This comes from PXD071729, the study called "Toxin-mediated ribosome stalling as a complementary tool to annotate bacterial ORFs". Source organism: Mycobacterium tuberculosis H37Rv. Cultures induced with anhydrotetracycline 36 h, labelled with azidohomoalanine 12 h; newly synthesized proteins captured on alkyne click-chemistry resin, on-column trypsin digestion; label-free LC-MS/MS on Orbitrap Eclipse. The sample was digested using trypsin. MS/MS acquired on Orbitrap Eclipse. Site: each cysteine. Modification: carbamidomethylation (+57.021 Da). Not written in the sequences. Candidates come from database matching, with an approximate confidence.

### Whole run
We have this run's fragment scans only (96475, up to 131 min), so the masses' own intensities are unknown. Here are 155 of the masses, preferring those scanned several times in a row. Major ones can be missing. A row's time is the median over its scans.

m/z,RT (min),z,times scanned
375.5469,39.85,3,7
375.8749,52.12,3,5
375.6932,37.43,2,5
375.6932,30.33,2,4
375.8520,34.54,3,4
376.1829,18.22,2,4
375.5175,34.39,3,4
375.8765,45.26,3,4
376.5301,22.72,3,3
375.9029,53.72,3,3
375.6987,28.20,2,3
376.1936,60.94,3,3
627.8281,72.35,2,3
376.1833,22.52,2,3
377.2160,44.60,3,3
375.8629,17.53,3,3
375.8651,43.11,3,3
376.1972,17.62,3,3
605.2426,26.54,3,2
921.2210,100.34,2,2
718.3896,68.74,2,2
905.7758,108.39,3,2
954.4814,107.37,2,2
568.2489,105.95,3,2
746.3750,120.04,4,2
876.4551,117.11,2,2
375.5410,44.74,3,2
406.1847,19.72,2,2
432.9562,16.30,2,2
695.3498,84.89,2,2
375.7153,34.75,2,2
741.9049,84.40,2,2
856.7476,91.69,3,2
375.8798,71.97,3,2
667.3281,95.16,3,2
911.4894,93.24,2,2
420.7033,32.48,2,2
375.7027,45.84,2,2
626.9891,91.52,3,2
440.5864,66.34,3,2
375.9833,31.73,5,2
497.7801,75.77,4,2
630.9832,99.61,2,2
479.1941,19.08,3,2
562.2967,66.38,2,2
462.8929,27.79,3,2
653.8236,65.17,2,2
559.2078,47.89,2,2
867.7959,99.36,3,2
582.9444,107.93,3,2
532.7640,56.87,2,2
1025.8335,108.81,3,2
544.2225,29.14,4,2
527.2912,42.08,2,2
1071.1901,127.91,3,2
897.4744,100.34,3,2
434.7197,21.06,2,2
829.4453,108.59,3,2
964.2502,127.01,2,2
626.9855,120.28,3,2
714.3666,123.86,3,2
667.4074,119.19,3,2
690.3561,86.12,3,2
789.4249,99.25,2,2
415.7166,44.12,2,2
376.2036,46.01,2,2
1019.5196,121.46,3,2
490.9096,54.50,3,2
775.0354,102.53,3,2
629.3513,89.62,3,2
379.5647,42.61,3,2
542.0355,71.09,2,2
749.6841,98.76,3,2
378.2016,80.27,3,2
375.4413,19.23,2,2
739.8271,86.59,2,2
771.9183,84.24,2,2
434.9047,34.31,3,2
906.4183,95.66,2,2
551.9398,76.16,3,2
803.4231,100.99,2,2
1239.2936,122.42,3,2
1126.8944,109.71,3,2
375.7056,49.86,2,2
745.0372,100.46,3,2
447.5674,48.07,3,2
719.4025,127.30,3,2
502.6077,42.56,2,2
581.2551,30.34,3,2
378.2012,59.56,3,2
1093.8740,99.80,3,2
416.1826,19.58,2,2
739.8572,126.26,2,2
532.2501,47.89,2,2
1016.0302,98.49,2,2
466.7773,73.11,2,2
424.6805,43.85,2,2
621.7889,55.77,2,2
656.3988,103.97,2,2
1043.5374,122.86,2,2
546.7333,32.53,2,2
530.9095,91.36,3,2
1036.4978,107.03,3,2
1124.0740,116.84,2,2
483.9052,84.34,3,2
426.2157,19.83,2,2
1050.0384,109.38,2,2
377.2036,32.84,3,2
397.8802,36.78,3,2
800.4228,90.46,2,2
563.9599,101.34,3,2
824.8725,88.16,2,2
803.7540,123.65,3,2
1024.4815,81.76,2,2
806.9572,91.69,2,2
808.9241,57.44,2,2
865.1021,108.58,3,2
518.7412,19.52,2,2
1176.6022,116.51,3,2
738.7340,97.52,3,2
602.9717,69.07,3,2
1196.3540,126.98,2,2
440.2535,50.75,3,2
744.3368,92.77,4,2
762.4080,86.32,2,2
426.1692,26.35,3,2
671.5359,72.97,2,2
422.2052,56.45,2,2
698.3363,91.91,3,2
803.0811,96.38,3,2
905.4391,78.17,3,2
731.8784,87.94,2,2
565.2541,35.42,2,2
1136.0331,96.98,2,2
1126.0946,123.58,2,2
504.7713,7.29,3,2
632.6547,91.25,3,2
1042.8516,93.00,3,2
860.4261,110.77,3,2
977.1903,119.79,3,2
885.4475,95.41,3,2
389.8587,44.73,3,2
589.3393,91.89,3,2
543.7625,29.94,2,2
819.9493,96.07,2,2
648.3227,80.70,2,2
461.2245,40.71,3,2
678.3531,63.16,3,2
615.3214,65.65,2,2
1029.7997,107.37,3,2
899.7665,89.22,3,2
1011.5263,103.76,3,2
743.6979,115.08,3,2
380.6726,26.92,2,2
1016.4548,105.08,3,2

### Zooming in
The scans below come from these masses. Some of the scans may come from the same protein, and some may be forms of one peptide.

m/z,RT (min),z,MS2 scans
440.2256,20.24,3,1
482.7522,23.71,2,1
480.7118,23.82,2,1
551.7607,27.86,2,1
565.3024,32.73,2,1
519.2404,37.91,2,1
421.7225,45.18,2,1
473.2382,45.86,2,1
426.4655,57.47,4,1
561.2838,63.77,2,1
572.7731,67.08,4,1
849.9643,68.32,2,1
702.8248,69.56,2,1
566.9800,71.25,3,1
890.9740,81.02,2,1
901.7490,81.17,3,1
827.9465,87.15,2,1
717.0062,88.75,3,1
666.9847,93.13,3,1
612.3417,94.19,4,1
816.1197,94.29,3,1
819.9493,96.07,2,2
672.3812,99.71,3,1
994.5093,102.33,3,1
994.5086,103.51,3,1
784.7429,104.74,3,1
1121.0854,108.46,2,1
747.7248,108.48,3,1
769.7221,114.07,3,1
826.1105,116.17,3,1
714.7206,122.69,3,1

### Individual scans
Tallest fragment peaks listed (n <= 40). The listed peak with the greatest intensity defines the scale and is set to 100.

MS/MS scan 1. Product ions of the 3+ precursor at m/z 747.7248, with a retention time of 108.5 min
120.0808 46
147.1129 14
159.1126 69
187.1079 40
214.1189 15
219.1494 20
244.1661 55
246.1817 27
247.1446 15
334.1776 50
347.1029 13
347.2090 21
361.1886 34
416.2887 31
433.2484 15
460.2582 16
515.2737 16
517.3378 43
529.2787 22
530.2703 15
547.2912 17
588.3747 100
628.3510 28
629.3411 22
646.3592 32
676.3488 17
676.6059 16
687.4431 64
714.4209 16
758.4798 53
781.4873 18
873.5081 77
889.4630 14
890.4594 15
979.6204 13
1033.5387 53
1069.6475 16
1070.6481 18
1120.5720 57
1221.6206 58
Suggested sequence: SVFVNVFGGITSCDAVATGIVK 99%
From: Succinate--CoA ligase [ADP-forming] subunit beta (sucC, P9WGC5)
Annotation:
m/z 120.0808: immonium F
m/z 147.1129: y(1)
m/z 159.1126: a(2)
m/z 187.1079: b(2)
m/z 214.1189: VN internal
m/z 219.1494: VF-CO internal
m/z 246.1817: y(2)
m/z 247.1446: VF internal
m/z 334.1776: b(3)
m/z 347.1029: CDA internal
m/z 361.1886: FVN internal
m/z 416.2887: y(4)
m/z 433.2484: b(4)
m/z 460.2582: VFVN internal
m/z 517.3378: y(5)
m/z 529.2787: b(5)-H2O
m/z 547.2912: b(5)
m/z 588.3747: y(6)
m/z 628.3510: b(6)-H2O
m/z 646.3592: b(6)
m/z 687.4431: y(7)
m/z 758.4798: y(8)
m/z 873.5081: y(9)
m/z 889.4630: b(9)-H2O
m/z 890.4594: b(9)-H2O 13C
m/z 1033.5387: y(10)
m/z 1120.5720: y(11)
m/z 1221.6206: y(12)

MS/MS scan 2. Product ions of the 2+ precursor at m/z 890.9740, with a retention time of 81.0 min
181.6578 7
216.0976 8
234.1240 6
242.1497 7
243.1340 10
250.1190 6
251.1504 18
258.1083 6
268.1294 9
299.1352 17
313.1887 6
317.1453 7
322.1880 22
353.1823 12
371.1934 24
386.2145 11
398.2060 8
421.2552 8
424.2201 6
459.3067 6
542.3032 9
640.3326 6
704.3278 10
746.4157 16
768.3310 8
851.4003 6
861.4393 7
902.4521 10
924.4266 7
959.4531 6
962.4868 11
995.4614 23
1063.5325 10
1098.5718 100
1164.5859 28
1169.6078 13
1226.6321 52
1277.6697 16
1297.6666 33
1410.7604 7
Suggested sequence: LEQLAGAPVSCIGVGPGR 99%
From: Adenylosuccinate synthetase (purA, P9WHN3)
Annotation:
m/z 242.1497: QL internal
m/z 243.1340: b(2)
m/z 258.1083: EQ internal
m/z 313.1887: QLA internal
m/z 353.1823: b(3)-H2O
m/z 371.1934: b(3)
m/z 386.2145: y(4)
m/z 542.3032: y(6)
m/z 640.3326: y(14)-H2O 2+
m/z 902.4521: y(9)
m/z 1098.5718: y(11)
m/z 1169.6078: y(12)
m/z 1226.6321: y(13)
m/z 1297.6666: y(14)
m/z 1410.7604: y(15)

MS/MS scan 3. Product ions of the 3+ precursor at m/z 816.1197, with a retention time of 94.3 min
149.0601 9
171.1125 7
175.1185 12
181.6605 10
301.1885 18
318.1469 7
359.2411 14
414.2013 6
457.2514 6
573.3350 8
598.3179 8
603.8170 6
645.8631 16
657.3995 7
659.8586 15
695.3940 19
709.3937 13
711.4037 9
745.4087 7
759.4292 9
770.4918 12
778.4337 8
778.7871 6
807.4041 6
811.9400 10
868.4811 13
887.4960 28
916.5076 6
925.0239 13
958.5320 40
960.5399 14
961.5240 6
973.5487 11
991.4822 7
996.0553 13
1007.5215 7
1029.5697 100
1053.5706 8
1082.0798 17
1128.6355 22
Suggested sequence: LGLGDAALIKDNHVAAAGSVVDALR 99%
From: Nicotinate-nucleotide pyrophosphorylase [carboxylating] (nadC, P9WJJ7)
Annotation:
m/z 171.1125: b(2)
m/z 175.1185: y(1)
m/z 359.2411: y(3)
m/z 573.3350: y(5)
m/z 598.3179: b(7)
m/z 659.8586: b(13) 2+
m/z 709.3937: b(14) 2+
m/z 711.4037: b(8)
m/z 759.4292: y(7)
m/z 811.9400: y(16) 2+
m/z 868.4811: y(17) 2+
m/z 887.4960: y(9)
m/z 916.5076: y(18)-NH3 2+
m/z 925.0239: y(18) 2+
m/z 958.5320: y(10)
m/z 960.5399: y(19) 2+
m/z 996.0553: y(20) 2+
m/z 1029.5697: y(11)
m/z 1053.5706: y(21) 2+
m/z 1082.0798: y(22) 2+
m/z 1128.6355: y(12)

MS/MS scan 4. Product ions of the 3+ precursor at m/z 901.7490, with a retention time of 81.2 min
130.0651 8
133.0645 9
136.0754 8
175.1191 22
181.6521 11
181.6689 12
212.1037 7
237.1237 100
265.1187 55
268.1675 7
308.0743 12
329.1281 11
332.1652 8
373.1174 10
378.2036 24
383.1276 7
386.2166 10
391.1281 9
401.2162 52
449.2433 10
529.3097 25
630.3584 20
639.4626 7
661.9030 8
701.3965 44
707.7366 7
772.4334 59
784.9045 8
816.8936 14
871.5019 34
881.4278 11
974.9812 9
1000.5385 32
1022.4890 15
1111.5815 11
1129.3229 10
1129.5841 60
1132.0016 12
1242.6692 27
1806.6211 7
Suggested sequence: TYLAM[+15.9949]CSVEGGM[+15.9949]EIEEVAATKPER 99%
From: Succinate--CoA ligase [ADP-forming] subunit beta (sucC, P9WGC5)
Annotation:
m/z 136.0754: immonium Y
m/z 175.1191: y(1)
m/z 237.1237: a(2)
m/z 265.1187: b(2)
m/z 308.0743: M[+15.9949]C internal
m/z 332.1652: LAM[+15.9949] internal
m/z 378.2036: b(3)
m/z 391.1281: EGGM[+15.9949] internal
m/z 401.2162: y(3)
m/z 449.2433: b(4)
m/z 529.3097: y(4)
m/z 630.3584: y(5)
m/z 701.3965: y(6)
m/z 772.4334: y(7)
m/z 784.9045: y(15)-CH4SO 2+
m/z 816.8936: y(15) 2+
m/z 871.5019: y(8)
m/z 881.4278: y(16) 2+
m/z 1000.5385: y(9)
m/z 1111.5815: y(10)-H2O
m/z 1129.5841: y(10)
m/z 1242.6692: y(11)

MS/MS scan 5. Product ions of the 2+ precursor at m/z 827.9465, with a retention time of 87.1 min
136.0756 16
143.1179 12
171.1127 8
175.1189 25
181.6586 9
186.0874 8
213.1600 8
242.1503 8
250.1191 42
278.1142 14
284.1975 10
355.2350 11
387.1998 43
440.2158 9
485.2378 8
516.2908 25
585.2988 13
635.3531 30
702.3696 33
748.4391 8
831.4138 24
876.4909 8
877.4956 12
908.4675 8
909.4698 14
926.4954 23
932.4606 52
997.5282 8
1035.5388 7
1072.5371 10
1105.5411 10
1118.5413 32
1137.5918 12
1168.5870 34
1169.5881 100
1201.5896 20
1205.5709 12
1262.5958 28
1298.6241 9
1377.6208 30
Suggested sequence: VLAAVGM[+15.9949]APITLDPDR 99%
From: Arginine biosynthesis bifunctional protein ArgJ (argJ, P9WPZ3)
Annotation:
m/z 175.1189: y(1)
m/z 213.1600: b(2)
m/z 242.1503: AAV internal
m/z 284.1975: b(3)
m/z 355.2350: b(4)
m/z 387.1998: y(3)
m/z 909.4698: y(8)-NH3
m/z 926.4954: y(8)
m/z 997.5282: y(9)
m/z 1137.5918: y(11)-CH4SO
m/z 1201.5896: y(11)
Likely also present: NYDGSWTEWGNAVR (2+, m/z 827.87): b(2) 278.1142, y(5) 516.2908, y(6) 702.3696, y(7) 831.4138, y(8) 932.4606, y(9) 1118.5413, y(10) 1205.5709, y(11) 1262.5958, y(12) 1377.6208

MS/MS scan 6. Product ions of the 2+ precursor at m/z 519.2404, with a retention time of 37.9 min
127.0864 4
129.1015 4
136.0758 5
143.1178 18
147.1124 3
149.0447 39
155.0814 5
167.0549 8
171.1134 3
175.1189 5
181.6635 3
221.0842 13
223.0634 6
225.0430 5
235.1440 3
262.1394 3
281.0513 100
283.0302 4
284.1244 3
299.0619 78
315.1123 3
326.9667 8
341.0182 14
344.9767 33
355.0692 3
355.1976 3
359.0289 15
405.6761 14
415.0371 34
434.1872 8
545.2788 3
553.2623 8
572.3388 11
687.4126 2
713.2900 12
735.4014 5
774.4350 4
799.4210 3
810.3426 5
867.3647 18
Suggested sequence: GIGPCYQDK 99%
From: Adenylosuccinate synthetase (purA, P9WHN3)
Annotation:
m/z 129.1015: y(1)-H2O
m/z 136.0758: immonium Y
m/z 143.1178: a(2)
m/z 147.1124: y(1)
m/z 171.1134: b(2)
m/z 262.1394: y(2)
m/z 405.6761: y(6) 2+
m/z 434.1872: y(7) 2+
m/z 553.2623: y(4)
m/z 713.2900: y(5)
m/z 810.3426: y(6)
m/z 867.3647: y(7)

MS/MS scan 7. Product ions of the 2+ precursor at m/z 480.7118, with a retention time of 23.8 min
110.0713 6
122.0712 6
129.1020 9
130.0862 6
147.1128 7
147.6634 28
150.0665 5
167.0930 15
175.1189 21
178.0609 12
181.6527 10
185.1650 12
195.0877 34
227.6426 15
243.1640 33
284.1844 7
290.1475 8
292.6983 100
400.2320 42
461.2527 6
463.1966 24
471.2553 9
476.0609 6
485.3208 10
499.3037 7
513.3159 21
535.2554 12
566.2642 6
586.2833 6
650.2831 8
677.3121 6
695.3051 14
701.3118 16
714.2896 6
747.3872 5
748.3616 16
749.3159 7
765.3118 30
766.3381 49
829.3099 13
Suggested sequence: GHAEFEDR 99%
From: Succinate--CoA ligase [ADP-forming] subunit beta (sucC, P9WGC5)
Annotation:
m/z 110.0713: immonium H
m/z 167.0930: a(2)
m/z 175.1189: y(1)
m/z 195.0877: b(2)
m/z 290.1475: y(2)
m/z 566.2642: y(4)
m/z 695.3051: y(5)
m/z 749.3159: y(6)-NH3
m/z 766.3381: y(6)

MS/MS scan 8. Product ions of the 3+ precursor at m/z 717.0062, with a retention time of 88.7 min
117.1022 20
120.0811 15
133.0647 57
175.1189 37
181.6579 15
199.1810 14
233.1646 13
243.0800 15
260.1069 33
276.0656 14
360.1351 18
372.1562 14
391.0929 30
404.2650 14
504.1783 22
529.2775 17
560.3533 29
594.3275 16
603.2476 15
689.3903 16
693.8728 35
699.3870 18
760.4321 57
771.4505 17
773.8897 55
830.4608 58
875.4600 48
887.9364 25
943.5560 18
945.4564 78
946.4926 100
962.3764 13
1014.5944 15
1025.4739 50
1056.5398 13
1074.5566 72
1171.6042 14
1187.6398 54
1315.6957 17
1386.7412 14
Suggested sequence: VCDDLCAQLQADAEGVTKR 99%
From: Arginine biosynthesis bifunctional protein ArgJ (argJ, P9WPZ3)
Annotation:
m/z 175.1189: y(1)
m/z 260.1069: b(2)
m/z 276.0656: CD internal
m/z 360.1351: CAQ internal
m/z 391.0929: CDD internal
m/z 404.2650: y(3)
m/z 504.1783: CDDL internal
m/z 529.2775: y(10)-NH3 2+
m/z 560.3533: y(5)
m/z 594.3275: y(11) 2+
m/z 603.2476: b(5)
m/z 689.3903: y(6)
m/z 693.8728: y(13) 2+
m/z 760.4321: y(7)
m/z 773.8897: y(14) 2+
m/z 875.4600: y(8)
m/z 887.9364: y(16) 2+
m/z 945.4564: y(17) 2+
m/z 946.4926: y(9)
m/z 962.3764: b(8)
m/z 1025.4739: y(18) 2+
m/z 1056.5398: y(10)-H2O
m/z 1074.5566: y(10)
m/z 1187.6398: y(11)
m/z 1315.6957: y(12)
m/z 1386.7412: y(13)

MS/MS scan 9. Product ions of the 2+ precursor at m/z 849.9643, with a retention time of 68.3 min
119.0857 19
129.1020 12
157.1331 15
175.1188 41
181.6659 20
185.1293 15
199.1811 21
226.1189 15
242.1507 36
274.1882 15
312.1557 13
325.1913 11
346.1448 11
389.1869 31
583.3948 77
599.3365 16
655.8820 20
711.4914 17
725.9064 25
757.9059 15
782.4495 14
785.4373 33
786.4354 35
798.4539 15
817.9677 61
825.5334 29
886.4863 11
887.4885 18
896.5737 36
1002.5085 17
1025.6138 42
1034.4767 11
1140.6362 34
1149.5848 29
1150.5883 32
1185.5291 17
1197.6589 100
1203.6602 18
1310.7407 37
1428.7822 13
Suggested sequence: ALGM[+15.9949]LGDEANKPLVVR 99%
From: Succinate--CoA ligase [ADP-forming] subunit beta (sucC, P9WGC5)
Annotation:
m/z 157.1331: a(2)
m/z 175.1188: y(1)
m/z 185.1293: b(2)
m/z 242.1507: b(3)
m/z 274.1882: y(2)
m/z 389.1869: b(4)
m/z 583.3948: y(5)
m/z 599.3365: y(11) 2+
m/z 655.8820: y(12) 2+
m/z 711.4914: y(6)
m/z 725.9064: y(14)-CH4SO 2+
m/z 757.9059: y(14) 2+
m/z 817.9677: precursor-CH4SO 2+
m/z 825.5334: y(7)
m/z 896.5737: y(8)
m/z 1025.6138: y(9)
m/z 1140.6362: y(10)
m/z 1197.6589: y(11)
m/z 1310.7407: y(12)

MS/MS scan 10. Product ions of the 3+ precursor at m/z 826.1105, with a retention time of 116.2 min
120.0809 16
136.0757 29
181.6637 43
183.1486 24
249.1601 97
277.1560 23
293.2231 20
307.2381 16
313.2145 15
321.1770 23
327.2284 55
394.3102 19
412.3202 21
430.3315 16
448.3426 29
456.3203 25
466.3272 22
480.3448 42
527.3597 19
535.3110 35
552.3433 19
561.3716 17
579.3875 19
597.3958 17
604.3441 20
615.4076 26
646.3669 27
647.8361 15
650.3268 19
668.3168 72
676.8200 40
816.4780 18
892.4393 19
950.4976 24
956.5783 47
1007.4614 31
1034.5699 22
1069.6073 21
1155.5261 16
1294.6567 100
Suggested sequence: PLLDLPWDIQESPAGM[+15.9949]AVAPLVK 60%
From: Probable sulfatase (atsG, Q6MX51), if the peptide is right
Annotation:
m/z 183.1486: a(2)
m/z 456.3203: y(4)
m/z 527.3597: y(5)
m/z 535.3110: y(11) 2+
m/z 552.3433: b(5)
m/z 950.4976: b(8)
m/z 1069.6073: y(11)

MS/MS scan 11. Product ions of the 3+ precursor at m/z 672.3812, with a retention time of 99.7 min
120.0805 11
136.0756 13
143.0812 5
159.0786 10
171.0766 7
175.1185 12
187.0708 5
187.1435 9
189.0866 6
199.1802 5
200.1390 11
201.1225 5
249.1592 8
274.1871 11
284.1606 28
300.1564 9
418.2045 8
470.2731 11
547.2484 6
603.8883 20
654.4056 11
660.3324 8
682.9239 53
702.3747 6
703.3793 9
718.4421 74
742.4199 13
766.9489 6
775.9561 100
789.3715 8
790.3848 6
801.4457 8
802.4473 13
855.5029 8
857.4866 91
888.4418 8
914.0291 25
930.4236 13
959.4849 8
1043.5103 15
Suggested sequence: STLYDAGTGIALIIRPPTR 99%
From: Probable sulfatase (atsG, Q6MX51)
Annotation:
m/z 136.0756: immonium Y
m/z 171.0766: b(2)-H2O
m/z 175.1185: y(1)
m/z 187.0708: DA internal
m/z 189.0866: b(2)
m/z 284.1606: b(3)-H2O
m/z 470.2731: y(4)
m/z 603.8883: y(11) 2+
m/z 654.4056: y(12) 2+
m/z 682.9239: y(13) 2+
m/z 718.4421: y(14) 2+
m/z 766.9489: y(15)-H2O 2+
m/z 775.9561: y(15) 2+
m/z 857.4866: y(16) 2+
m/z 914.0291: y(17) 2+
Likely also present: TIAQTVGEGVVAVELEGEGR (3+, m/z 672.02): y(4) 418.2045, y(5) 547.2484, y(6) 660.3324, y(7) 789.3715, y(8) 888.4418, y(9) 959.4849

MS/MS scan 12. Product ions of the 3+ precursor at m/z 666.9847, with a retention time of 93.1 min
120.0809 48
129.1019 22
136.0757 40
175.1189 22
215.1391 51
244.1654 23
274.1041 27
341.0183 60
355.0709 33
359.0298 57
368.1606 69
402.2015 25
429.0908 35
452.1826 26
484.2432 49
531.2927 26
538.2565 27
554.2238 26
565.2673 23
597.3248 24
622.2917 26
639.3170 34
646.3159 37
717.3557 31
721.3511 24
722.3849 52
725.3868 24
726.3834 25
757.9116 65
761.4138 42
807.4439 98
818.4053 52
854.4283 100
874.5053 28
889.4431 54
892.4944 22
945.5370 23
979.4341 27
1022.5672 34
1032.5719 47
Suggested sequence: QDVAEFYGSIATADEAVGR 90%
From: Probable sulfatase (atsG, Q6MX51)
Annotation:
m/z 120.0809: immonium F
m/z 136.0757: immonium Y
m/z 175.1189: y(1)
m/z 368.1606: FYG internal
m/z 531.2927: y(5)
m/z 646.3159: y(6)
m/z 717.3557: y(7)
m/z 818.4053: y(8)
m/z 889.4431: y(9)

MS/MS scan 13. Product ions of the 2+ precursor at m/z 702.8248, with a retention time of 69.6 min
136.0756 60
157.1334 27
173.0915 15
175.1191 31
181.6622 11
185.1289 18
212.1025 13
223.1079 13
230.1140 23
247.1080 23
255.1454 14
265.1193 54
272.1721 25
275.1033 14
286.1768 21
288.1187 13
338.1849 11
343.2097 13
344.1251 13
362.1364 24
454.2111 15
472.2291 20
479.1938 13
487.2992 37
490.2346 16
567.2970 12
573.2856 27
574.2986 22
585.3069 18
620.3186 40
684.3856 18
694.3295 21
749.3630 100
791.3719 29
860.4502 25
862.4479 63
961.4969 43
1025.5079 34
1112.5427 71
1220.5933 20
Suggested sequence: EYSYIENYAPR 99%
From: Probable sulfatase (atsG, Q6MX51)
Annotation:
m/z 136.0756: immonium Y
m/z 175.1191: y(1)
m/z 255.1454: y(2)-NH3
m/z 265.1193: a(2)
m/z 272.1721: y(2)
m/z 275.1033: b(2)-H2O
m/z 343.2097: y(3)
m/z 362.1364: b(3)-H2O
m/z 620.3186: y(5)
m/z 749.3630: y(6)
m/z 862.4479: y(7)
m/z 1025.5079: y(8)
m/z 1112.5427: y(9)

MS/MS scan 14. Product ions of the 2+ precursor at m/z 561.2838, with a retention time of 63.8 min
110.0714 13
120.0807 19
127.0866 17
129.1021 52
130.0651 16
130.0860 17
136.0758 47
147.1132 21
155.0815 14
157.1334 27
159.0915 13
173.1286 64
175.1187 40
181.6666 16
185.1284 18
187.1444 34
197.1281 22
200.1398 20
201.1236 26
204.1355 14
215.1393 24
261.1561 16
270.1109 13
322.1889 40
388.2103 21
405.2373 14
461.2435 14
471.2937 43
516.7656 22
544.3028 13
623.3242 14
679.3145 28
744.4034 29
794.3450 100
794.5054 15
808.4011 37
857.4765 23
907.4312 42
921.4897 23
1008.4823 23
Suggested sequence: ITLDGNADFR 99%
From: Succinate--CoA ligase [ADP-forming] subunit beta (sucC, P9WGC5)
Annotation:
m/z 120.0807: immonium F
m/z 175.1187: y(1)
m/z 187.1444: a(2)
m/z 197.1281: b(2)-H2O
m/z 215.1393: b(2)
m/z 322.1889: y(2)
m/z 679.3145: y(6)
m/z 794.3450: y(7)
m/z 907.4312: y(8)
m/z 1008.4823: y(9)

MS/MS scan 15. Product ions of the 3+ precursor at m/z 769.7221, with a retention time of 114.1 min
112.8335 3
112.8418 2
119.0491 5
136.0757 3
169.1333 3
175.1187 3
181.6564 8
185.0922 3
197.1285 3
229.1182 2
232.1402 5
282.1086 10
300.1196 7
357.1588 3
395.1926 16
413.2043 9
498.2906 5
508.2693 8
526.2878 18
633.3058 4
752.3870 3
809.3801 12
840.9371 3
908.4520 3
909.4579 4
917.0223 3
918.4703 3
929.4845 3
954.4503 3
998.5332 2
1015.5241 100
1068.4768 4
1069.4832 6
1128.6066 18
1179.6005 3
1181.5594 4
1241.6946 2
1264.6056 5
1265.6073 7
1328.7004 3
Suggested sequence: LDVLSSLESVPVCVGYEIDGR 90%
From: Adenylosuccinate synthetase (purA, P9WHN3)
Annotation:
m/z 136.0757: immonium Y
m/z 175.1187: y(1)
m/z 229.1182: b(2)
m/z 232.1402: y(2)
m/z 809.3801: y(7)
m/z 908.4520: y(8)
m/z 909.4579: y(8) 13C
m/z 1068.4768: y(9)
m/z 1264.6056: y(11)
m/z 1265.6073: y(11) 13C

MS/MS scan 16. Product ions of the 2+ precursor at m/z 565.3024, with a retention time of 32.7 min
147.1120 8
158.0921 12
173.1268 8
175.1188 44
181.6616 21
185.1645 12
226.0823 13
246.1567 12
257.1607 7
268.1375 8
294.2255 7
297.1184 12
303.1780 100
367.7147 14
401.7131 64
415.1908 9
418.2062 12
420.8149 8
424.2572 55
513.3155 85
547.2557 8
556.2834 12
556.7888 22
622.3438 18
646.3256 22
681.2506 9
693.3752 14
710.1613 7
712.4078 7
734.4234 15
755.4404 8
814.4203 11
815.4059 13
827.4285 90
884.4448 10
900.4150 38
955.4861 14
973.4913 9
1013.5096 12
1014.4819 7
Suggested sequence: VLDRVEDGAR 99%
From: Nicotinate-nucleotide pyrophosphorylase [carboxylating] (nadC, P9WJJ7)
Annotation:
m/z 158.0921: y(1)-NH3
m/z 175.1188: y(1)
m/z 185.1645: a(2)
m/z 246.1567: y(2)
m/z 303.1780: y(3)
m/z 401.7131: y(7) 2+
m/z 418.2062: y(4)
m/z 556.7888: precursor-NH3 2+
m/z 712.4078: b(6)
m/z 827.4285: b(7)
m/z 884.4448: b(8)
m/z 900.4150: y(8)-NH3
m/z 955.4861: b(9)
m/z 1013.5096: y(9)-NH3

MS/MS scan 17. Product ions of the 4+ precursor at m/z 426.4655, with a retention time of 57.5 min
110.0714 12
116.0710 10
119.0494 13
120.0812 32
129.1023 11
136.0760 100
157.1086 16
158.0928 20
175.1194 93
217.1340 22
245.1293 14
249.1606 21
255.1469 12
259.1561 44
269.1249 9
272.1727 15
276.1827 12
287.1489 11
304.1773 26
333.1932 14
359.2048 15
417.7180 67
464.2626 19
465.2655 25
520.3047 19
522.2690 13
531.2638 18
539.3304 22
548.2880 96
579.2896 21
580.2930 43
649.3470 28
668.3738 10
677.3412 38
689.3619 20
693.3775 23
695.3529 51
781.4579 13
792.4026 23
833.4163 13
Suggested sequence: YLGVYHHPDVYSPR 90%
From: Probable sulfatase (atsG, Q6MX51)
Annotation:
m/z 110.0714: immonium H
m/z 136.0760: immonium Y
m/z 157.1086: y(1)-H2O
m/z 158.0928: y(1)-NH3
m/z 175.1194: y(1)
m/z 249.1606: a(2)
m/z 255.1469: y(2)-NH3
m/z 272.1727: y(2)
m/z 359.2048: y(3)
m/z 522.2690: y(4)
m/z 833.4163: y(7)

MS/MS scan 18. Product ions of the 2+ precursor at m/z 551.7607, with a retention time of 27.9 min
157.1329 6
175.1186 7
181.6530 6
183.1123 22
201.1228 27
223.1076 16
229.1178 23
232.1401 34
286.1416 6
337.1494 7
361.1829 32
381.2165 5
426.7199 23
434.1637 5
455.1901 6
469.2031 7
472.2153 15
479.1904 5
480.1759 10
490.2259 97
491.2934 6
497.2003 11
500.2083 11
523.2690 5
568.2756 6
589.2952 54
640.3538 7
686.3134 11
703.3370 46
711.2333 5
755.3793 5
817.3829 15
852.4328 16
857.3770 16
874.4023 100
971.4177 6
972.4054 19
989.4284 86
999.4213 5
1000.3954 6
Suggested sequence: LDGNNVEEGR 99%
From: Succinate--CoA ligase [ADP-forming] subunit beta (sucC, P9WGC5)
Annotation:
m/z 175.1186: y(1)
m/z 201.1228: a(2)
m/z 229.1178: b(2)
m/z 232.1401: y(2)
m/z 286.1416: b(3)
m/z 361.1829: y(3)
m/z 472.2153: y(4)-H2O
m/z 490.2259: y(4)
m/z 497.2003: b(5)-NH3
m/z 589.2952: y(5)
m/z 686.3134: y(6)-NH3
m/z 703.3370: y(6)
m/z 817.3829: y(7)
m/z 857.3770: y(8)-NH3
m/z 874.4023: y(8)
m/z 971.4177: y(9)-H2O
m/z 972.4054: y(9)-NH3
m/z 989.4284: y(9)

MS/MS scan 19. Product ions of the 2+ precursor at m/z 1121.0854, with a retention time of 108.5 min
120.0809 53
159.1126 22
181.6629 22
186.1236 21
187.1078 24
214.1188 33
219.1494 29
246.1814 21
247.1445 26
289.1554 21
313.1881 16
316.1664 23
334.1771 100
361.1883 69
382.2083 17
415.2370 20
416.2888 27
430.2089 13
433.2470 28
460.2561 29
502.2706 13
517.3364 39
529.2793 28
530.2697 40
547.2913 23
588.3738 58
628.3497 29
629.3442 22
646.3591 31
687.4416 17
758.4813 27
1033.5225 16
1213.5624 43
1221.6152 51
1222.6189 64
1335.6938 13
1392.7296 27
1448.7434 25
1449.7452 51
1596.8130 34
The same neutral mass as scan 1, in a different charge state and at about the same time. The peaks in common include that scan's b(6), y(2), y(4), y(5), y(6), y(7), y(8) and y(12).
Suggested sequence: SVFVNVFGGITSCDAVATGIVK 99%
From: Succinate--CoA ligase [ADP-forming] subunit beta (sucC, P9WGC5)
Annotation:
m/z 120.0809: immonium F
m/z 159.1126: a(2)
m/z 186.1236: VN-CO internal
m/z 187.1078: b(2)
m/z 214.1188: VN internal
m/z 219.1494: VF-CO internal
m/z 246.1814: y(2)
m/z 247.1445: VF internal
m/z 313.1881: VNV internal
m/z 316.1664: b(3)-H2O
m/z 334.1771: b(3)
m/z 361.1883: FVN internal
m/z 415.2370: b(4)-H2O
m/z 416.2888: y(4)
m/z 433.2470: b(4)
m/z 460.2561: VFVN internal
m/z 517.3364: y(5)
m/z 529.2793: b(5)-H2O
m/z 530.2697: b(5)-NH3
m/z 547.2913: b(5)
m/z 588.3738: y(6)
m/z 628.3497: b(6)-H2O
m/z 646.3591: b(6)
m/z 687.4416: y(7)
m/z 758.4813: y(8)
m/z 1221.6152: y(12)
m/z 1222.6189: y(12) 13C
m/z 1448.7434: y(15)

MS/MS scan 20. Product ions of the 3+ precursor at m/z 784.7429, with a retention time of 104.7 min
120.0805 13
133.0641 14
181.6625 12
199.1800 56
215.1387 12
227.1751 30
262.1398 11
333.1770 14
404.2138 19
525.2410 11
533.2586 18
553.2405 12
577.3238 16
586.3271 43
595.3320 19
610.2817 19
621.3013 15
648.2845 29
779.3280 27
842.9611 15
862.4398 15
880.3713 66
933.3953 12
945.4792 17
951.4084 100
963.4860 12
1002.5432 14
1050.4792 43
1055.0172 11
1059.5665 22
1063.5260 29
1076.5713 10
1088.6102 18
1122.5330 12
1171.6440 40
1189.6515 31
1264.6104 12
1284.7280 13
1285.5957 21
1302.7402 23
Suggested sequence: ILTEANHPLVTLVATMDEAADK 99%
From: Succinate--CoA ligase [ADP-forming] subunit beta (sucC, P9WGC5)
Annotation:
m/z 199.1800: a(2)
m/z 215.1387: LT internal
m/z 227.1751: b(2)
m/z 262.1398: y(2)
m/z 333.1770: y(3)
m/z 404.2138: y(4)
m/z 533.2586: y(5)
m/z 586.3271: b(11)-H2O 2+
m/z 595.3320: b(11) 2+
m/z 648.2845: y(6)
m/z 779.3280: y(7)
m/z 880.3713: y(8)
m/z 933.3953: y(9)-H2O
m/z 951.4084: y(9)
m/z 1050.4792: y(10)
m/z 1055.0172: y(20)-NH3 2+
m/z 1063.5260: y(20) 2+
m/z 1088.6102: b(10)
m/z 1171.6440: b(11)-H2O
m/z 1189.6515: b(11)
m/z 1264.6104: y(12)
m/z 1284.7280: b(12)-H2O
m/z 1302.7402: b(12)

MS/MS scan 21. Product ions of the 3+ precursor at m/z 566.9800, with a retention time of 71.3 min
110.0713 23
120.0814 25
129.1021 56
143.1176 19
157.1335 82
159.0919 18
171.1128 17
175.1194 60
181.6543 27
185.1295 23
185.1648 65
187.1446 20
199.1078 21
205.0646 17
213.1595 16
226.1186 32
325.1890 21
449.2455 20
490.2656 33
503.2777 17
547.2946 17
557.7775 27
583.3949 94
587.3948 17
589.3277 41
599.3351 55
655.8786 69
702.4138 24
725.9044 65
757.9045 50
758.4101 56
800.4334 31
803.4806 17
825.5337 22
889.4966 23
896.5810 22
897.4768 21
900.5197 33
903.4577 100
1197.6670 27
The same neutral mass as scan 9, at another charge, but 3 min later. Shared peaks include scan 9's y(1), y(5), y(7), y(8), y(11), y(11) 2+, y(12) 2+ and y(14) 2+.
Suggested sequence: ALGM[+15.9949]LGDEANKPLVVR 90%
From: Succinate--CoA ligase [ADP-forming] subunit beta (sucC, P9WGC5)
Annotation:
m/z 157.1335: a(2)
m/z 175.1194: y(1)
m/z 185.1295: b(2)
m/z 325.1890: b(4)-CH4SO
m/z 583.3949: y(5)
m/z 599.3351: y(11) 2+
m/z 655.8786: y(12) 2+
m/z 725.9044: y(14)-CH4SO 2+
m/z 757.9045: y(14) 2+
m/z 758.4101: y(14) 2+ 13C
m/z 825.5337: y(7)
m/z 896.5810: y(8)
m/z 1197.6670: y(11)

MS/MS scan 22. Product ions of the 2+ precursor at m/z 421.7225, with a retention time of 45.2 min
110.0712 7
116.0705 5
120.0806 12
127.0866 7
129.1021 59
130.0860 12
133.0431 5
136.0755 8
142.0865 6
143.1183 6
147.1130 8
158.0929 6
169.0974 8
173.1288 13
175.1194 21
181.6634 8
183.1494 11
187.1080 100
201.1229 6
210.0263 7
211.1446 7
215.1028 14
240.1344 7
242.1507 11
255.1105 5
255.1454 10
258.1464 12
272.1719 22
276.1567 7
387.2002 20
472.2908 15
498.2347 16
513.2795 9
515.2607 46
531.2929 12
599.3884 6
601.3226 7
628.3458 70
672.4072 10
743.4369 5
Suggested sequence: DVLQDRP 99%
From: Adenylosuccinate synthetase (purA, P9WHN3)
Annotation:
m/z 116.0705: y(1)
m/z 187.1080: a(2)
m/z 215.1028: b(2)
m/z 242.1507: LQ internal
m/z 255.1454: y(2)-NH3
m/z 272.1719: y(2)
m/z 387.2002: y(3)
m/z 498.2347: y(4)-NH3
m/z 513.2795: LQDR internal
m/z 515.2607: y(4)
m/z 628.3458: y(5)

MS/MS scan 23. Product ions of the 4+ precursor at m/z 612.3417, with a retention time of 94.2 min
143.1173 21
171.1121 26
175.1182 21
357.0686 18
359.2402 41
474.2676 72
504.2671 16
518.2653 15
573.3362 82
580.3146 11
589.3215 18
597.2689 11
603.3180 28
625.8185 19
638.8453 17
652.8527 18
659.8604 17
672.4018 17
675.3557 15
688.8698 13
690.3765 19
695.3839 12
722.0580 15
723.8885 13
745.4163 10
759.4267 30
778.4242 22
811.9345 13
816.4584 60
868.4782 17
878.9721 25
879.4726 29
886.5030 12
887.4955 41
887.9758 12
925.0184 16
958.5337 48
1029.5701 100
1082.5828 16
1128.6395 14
The same neutral mass as scan 3, at another charge and at about the same time. Recurring here: scan 3's y(5), y(9), y(10), y(11), y(12), y(16) 2+, y(17) 2+ and y(18) 2+.
Suggested sequence: LGLGDAALIKDNHVAAAGSVVDALR 99%
From: Nicotinate-nucleotide pyrophosphorylase [carboxylating] (nadC, P9WJJ7)
Annotation:
m/z 143.1173: a(2)
m/z 171.1121: b(2)
m/z 175.1182: y(1)
m/z 359.2402: y(3)
m/z 474.2676: y(4)
m/z 573.3362: y(5)
m/z 580.3146: b(7)-H2O
m/z 659.8604: b(13) 2+
m/z 672.4018: y(6)
m/z 690.3765: y(14) 2+
m/z 778.4242: y(24) 3+
m/z 811.9345: y(16) 2+
m/z 816.4584: y(8)
m/z 868.4782: y(17) 2+
m/z 878.9721: b(19)-H2O 2+
m/z 879.4726: b(19)-H2O 2+ 13C
m/z 887.4955: y(9)
m/z 887.9758: b(19) 2+
m/z 925.0184: y(18) 2+
m/z 958.5337: y(10)
m/z 1029.5701: y(11)
m/z 1128.6395: y(12)

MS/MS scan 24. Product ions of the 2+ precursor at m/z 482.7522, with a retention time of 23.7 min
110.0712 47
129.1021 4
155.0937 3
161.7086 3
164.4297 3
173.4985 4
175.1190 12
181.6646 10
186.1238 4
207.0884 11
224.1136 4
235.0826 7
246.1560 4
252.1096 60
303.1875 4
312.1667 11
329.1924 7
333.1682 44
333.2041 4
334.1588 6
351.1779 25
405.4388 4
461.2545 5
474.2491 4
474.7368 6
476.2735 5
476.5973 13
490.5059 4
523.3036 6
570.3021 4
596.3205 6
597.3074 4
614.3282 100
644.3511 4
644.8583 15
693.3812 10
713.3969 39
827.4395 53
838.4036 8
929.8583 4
Suggested sequence: HNVPSTPGR 99%
From: Succinate--CoA ligase [ADP-forming] subunit beta (sucC, P9WGC5)
Annotation:
m/z 110.0712: immonium H
m/z 175.1190: y(1)
m/z 224.1136: a(2)
m/z 235.0826: b(2)-NH3
m/z 252.1096: b(2)
m/z 312.1667: y(3)-NH3
m/z 329.1924: y(3)
m/z 333.1682: b(3)-H2O
m/z 351.1779: b(3)
m/z 596.3205: y(6)-H2O
m/z 597.3074: y(6)-NH3
m/z 614.3282: y(6)
m/z 713.3969: y(7)
m/z 827.4395: y(8)

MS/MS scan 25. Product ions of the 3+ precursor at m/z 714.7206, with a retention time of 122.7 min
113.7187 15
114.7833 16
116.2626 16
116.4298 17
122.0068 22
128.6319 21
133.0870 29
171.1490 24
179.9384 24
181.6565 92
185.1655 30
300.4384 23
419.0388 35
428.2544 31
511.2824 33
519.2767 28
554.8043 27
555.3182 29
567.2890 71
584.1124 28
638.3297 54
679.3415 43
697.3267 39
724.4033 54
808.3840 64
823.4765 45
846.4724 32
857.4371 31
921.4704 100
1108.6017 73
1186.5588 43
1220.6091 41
Suggested sequence: KALDPAQVVDALLEQAEGFK 90%
From: Adenylosuccinate synthetase (purA, P9WHN3)
Annotation:
m/z 428.2544: b(4)
m/z 519.2767: b(10) 2+
m/z 554.8043: b(11) 2+
m/z 679.3415: y(6)
m/z 724.4033: b(7)
m/z 808.3840: y(7)
m/z 823.4765: b(8)
m/z 921.4704: y(8)
m/z 1108.6017: b(11)
m/z 1220.6091: y(11)

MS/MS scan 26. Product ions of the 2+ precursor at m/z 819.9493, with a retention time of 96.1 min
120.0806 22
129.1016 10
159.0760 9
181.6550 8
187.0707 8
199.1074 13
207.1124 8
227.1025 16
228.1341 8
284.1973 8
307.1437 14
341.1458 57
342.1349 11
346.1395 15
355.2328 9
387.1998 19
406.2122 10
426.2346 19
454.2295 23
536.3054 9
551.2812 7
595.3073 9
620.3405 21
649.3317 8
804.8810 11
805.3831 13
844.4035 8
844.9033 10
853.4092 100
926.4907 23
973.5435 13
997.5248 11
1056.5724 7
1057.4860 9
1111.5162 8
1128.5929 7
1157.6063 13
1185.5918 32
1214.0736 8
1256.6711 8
Relative to scan 5, this peptide measures about 15.99 Da lighter. Shared peaks include scan 5's b(3), b(4), y(3), y(8) and y(9). Shifted by that mass: that scan's y(11) to 1185.5918.
Suggested sequence: VLAAVGMAPITLDPDR 90%
From: Arginine biosynthesis bifunctional protein ArgJ (argJ, P9WPZ3)
Annotation:
m/z 284.1973: b(3)
m/z 355.2328: b(4)
m/z 387.1998: y(3)
m/z 926.4907: y(8)
m/z 997.5248: y(9)
m/z 1185.5918: y(11)

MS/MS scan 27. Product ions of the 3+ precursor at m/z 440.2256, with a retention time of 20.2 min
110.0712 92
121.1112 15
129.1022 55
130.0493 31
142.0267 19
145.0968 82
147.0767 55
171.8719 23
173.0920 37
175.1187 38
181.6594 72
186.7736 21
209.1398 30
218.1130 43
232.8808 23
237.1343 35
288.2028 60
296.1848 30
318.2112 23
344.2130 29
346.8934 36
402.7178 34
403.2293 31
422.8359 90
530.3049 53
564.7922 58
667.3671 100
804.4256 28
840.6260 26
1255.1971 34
Suggested sequence: TAEAAAHHNAGIR 99%
From: DUF1023 domain-containing protein (Rv2797c, P71654)
Annotation:
m/z 110.0712: immonium H
m/z 145.0968: a(2)
m/z 173.0920: b(2)
m/z 175.1187: y(1)
m/z 288.2028: y(2)
m/z 402.7178: y(7) 2+
m/z 530.3049: y(5)
m/z 564.7922: y(11)-H2O 2+
m/z 667.3671: y(6)
m/z 804.4256: y(7)

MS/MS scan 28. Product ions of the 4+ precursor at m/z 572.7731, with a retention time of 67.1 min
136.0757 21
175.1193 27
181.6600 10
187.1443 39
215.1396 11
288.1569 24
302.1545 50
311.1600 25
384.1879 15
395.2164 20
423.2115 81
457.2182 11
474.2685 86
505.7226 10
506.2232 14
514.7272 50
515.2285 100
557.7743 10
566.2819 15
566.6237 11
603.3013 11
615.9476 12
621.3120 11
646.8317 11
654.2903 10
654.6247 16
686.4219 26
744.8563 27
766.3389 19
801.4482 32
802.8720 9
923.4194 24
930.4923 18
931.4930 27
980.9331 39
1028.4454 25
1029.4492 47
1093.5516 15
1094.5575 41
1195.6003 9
Suggested sequence: ITLDGNADFRQPGHAEFEDR 90%
From: Succinate--CoA ligase [ADP-forming] subunit beta (sucC, P9WGC5)
Annotation:
m/z 175.1193: y(1)
m/z 187.1443: a(2)
m/z 215.1396: b(2)
m/z 615.9476: y(16) 3+
m/z 654.2903: y(17) 3+
m/z 654.6247: y(17) 3+ 13C
m/z 744.8563: y(12) 2+
m/z 766.3389: y(6)
m/z 923.4194: y(16) 2+
m/z 980.9331: y(17) 2+
Likely also present: REHPTYEDIVGLER (3+, m/z 571.96): b(3) 423.2115, y(4) 474.2685, b(5) 621.3120, y(6) 686.4219, y(7) 801.4482, y(8) 930.4923, b(8) 1028.4454, y(9) 1093.5516

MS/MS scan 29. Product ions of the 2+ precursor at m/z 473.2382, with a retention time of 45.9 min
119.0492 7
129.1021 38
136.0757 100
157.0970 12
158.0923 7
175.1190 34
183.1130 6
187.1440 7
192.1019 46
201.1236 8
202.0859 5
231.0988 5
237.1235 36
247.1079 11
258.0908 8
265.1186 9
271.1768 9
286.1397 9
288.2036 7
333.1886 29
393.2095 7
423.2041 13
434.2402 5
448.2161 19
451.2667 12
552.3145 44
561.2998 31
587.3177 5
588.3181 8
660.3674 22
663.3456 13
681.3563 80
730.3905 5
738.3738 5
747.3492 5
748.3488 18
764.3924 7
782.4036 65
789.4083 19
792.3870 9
Suggested sequence: YTETYLR 99%
From: Probable sulfatase (atsG, Q6MX51)
Annotation:
m/z 136.0757: immonium Y
m/z 158.0923: y(1)-NH3
m/z 175.1190: y(1)
m/z 231.0988: TE internal
m/z 237.1235: a(2)
m/z 247.1079: b(2)-H2O
m/z 265.1186: b(2)
m/z 271.1768: y(2)-NH3
m/z 288.2036: y(2)
m/z 434.2402: y(3)-NH3
m/z 451.2667: y(3)
m/z 552.3145: y(4)
m/z 663.3456: y(5)-H2O
m/z 681.3563: y(5)
m/z 764.3924: y(6)-H2O
m/z 782.4036: y(6)
Likely also present: GVEVIDTGR (2+, m/z 473.25): b(2) 157.0970, b(3) 286.1397, y(3) 333.1886, y(4) 448.2161, y(5) 561.2998, y(6) 660.3674, y(7) 789.4083

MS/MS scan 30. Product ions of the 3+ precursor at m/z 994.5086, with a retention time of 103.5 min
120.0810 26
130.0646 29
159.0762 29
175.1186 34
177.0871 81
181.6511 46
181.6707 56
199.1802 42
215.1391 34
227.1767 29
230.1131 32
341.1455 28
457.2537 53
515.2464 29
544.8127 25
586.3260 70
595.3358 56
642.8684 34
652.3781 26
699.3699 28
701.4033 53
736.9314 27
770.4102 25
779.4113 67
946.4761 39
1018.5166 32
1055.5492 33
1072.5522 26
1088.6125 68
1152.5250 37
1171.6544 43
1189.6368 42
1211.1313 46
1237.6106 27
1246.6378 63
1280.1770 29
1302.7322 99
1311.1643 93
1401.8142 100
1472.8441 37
Against scan 20, the neutral mass is about 629.30 Da heavier. Recurring here: scan 20's b(2), b(10), b(11), b(11) 2+ and b(12).
Suggested sequence: ILTEANHPLVTLVATM[+15.9949]DEAADKAAELASA 90%
From: Succinate--CoA ligase [ADP-forming] subunit beta (sucC, P9WGC5)
Annotation:
m/z 159.0762: y(2)-H2O
m/z 177.0871: y(2)
m/z 199.1802: a(2)
m/z 215.1391: LT internal
m/z 227.1767: b(2)
m/z 230.1131: y(3)-H2O
m/z 544.8127: b(10) 2+
m/z 586.3260: b(11)-H2O 2+
m/z 595.3358: b(11) 2+
m/z 642.8684: b(12)-H2O 2+
m/z 701.4033: b(13) 2+
m/z 736.9314: b(14) 2+
m/z 779.4113: b(7)
m/z 946.4761: y(10)
m/z 1018.5166: b(19) 2+
m/z 1088.6125: b(10)
m/z 1171.6544: b(11)-H2O
m/z 1189.6368: b(11)
m/z 1211.1313: b(23) 2+
m/z 1237.6106: b(24)-H2O 2+
m/z 1246.6378: b(24) 2+
m/z 1302.7322: b(12)
m/z 1311.1643: b(25) 2+
m/z 1401.8142: b(13)
m/z 1472.8441: b(14)

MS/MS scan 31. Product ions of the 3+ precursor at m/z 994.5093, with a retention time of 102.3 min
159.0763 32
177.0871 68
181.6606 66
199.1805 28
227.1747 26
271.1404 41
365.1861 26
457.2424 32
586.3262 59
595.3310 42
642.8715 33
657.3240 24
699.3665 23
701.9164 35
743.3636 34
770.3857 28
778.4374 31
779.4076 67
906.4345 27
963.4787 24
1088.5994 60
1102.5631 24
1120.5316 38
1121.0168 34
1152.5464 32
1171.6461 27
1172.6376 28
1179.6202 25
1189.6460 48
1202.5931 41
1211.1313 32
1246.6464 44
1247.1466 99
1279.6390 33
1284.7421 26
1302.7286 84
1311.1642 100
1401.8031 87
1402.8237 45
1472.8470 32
The same precursor as scan 30. The peaks in common include scan 30's b(11) 2+, b(12), b(13), b(14), b(23) 2+, b(24) 2+, b(25) 2+ and y(2).
Suggested sequence: ILTEANHPLVTLVATM[+15.9949]DEAADKAAELASA 90%
From: Succinate--CoA ligase [ADP-forming] subunit beta (sucC, P9WGC5)
Annotation:
m/z 159.0763: y(2)-H2O
m/z 177.0871: y(2)
m/z 199.1805: a(2)
m/z 227.1747: b(2)
m/z 586.3262: b(11)-H2O 2+
m/z 595.3310: b(11) 2+
m/z 642.8715: b(12)-H2O 2+
m/z 778.4374: b(15)-H2O 2+
m/z 779.4076: b(7)
m/z 1088.5994: b(10)
m/z 1102.5631: b(21)-H2O 2+
m/z 1171.6461: b(11)-H2O
m/z 1172.6376: b(11)-NH3
m/z 1189.6460: b(11)
m/z 1202.5931: b(23)-NH3 2+
m/z 1211.1313: b(23) 2+
m/z 1246.6464: b(24) 2+
m/z 1247.1466: b(24) 2+ 13C
m/z 1284.7421: b(12)-H2O
m/z 1302.7286: b(12)
m/z 1311.1642: b(25) 2+
m/z 1401.8031: b(13)
m/z 1472.8470: b(14)

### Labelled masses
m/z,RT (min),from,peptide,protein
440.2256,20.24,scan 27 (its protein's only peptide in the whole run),TAEAAAHHNAGIR,DUF1023 domain-containing protein (P71654) (rests on one peptide)
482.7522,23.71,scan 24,HNVPSTPGR,sucC
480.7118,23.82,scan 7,GHAEFEDR,sucC
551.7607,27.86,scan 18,LDGNNVEEGR,sucC
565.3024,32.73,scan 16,VLDRVEDGAR,nadC
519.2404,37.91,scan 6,GIGPCYQDK,purA
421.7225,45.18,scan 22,DVLQDRP,purA
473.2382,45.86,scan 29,YTETYLR,atsG
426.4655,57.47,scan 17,YLGVYHHPDVYSPR,atsG
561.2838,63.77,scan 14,ITLDGNADFR,sucC
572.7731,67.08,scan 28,ITLDGNADFRQPGHAEFEDR,sucC
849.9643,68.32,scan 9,ALGM[+15.9949]LGDEANKPLVVR,sucC
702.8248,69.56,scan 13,EYSYIENYAPR,atsG
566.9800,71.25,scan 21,ALGM[+15.9949]LGDEANKPLVVR,sucC
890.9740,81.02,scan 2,LEQLAGAPVSCIGVGPGR,purA
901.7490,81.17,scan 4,TYLAM[+15.9949]CSVEGGM[+15.9949]EIEEVAATKPER,sucC
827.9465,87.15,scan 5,VLAAVGM[+15.9949]APITLDPDR,argJ
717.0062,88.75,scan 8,VCDDLCAQLQADAEGVTKR,argJ
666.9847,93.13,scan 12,QDVAEFYGSIATADEAVGR,atsG
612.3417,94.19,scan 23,LGLGDAALIKDNHVAAAGSVVDALR,nadC
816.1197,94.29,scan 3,LGLGDAALIKDNHVAAAGSVVDALR,nadC
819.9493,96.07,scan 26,VLAAVGMAPITLDPDR,argJ
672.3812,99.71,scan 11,STLYDAGTGIALIIRPPTR,atsG
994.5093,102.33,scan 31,ILTEANHPLVTLVATM[+15.9949]DEAADKAAELASA,sucC
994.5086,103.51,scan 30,ILTEANHPLVTLVATM[+15.9949]DEAADKAAELASA,sucC
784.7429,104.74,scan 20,ILTEANHPLVTLVATMDEAADK,sucC
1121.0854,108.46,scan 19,SVFVNVFGGITSCDAVATGIVK,sucC
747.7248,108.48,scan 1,SVFVNVFGGITSCDAVATGIVK,sucC
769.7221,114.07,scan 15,LDVLSSLESVPVCVGYEIDGR,purA
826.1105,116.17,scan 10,PLLDLPWDIQESPAGM[+15.9949]AVAPLVK (uncertain),"atsG, if the peptide is right"
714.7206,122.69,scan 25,KALDPAQVVDALLEQAEGFK,purA

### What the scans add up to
- Scans 1, 4, 7, 9, 14, 18, 19, 20, 21, 24, 28, 30 and 31: 10 peptides of Succinate--CoA ligase [ADP-forming] subunit beta (sucC, P9WGC5). These scans cover residues 15-23, 112-135, 208-227, 310-357 and 359-387 of its 387 residues.
- Scans 2, 6, 15, 22 and 25: 5 peptides of Adenylosuccinate synthetase (purA, P9WHN3). These scans cover residues 132-140, 179-198, 332-352, 401-418 and 426-432 of its 432 residues.
- Scans 3, 16 and 23: 2 peptides of Nicotinate-nucleotide pyrophosphorylase [carboxylating] (nadC, P9WJJ7). These scans cover residues 74-83 and 163-187 of its 285 residues.
- Scans 5, 8 and 26: 2 peptides of Arginine biosynthesis bifunctional protein ArgJ (argJ, P9WPZ3). These scans cover residues 267-285 and 326-341 of its 404 residues.
- Scans 11, 12, 13, 17 and 29: 5 peptides of Probable sulfatase (atsG, Q6MX51). These scans cover residues 24-37, 194-212, 243-261, 337-347 and 436-442 of its 465 residues. Scan 10 may belong here too.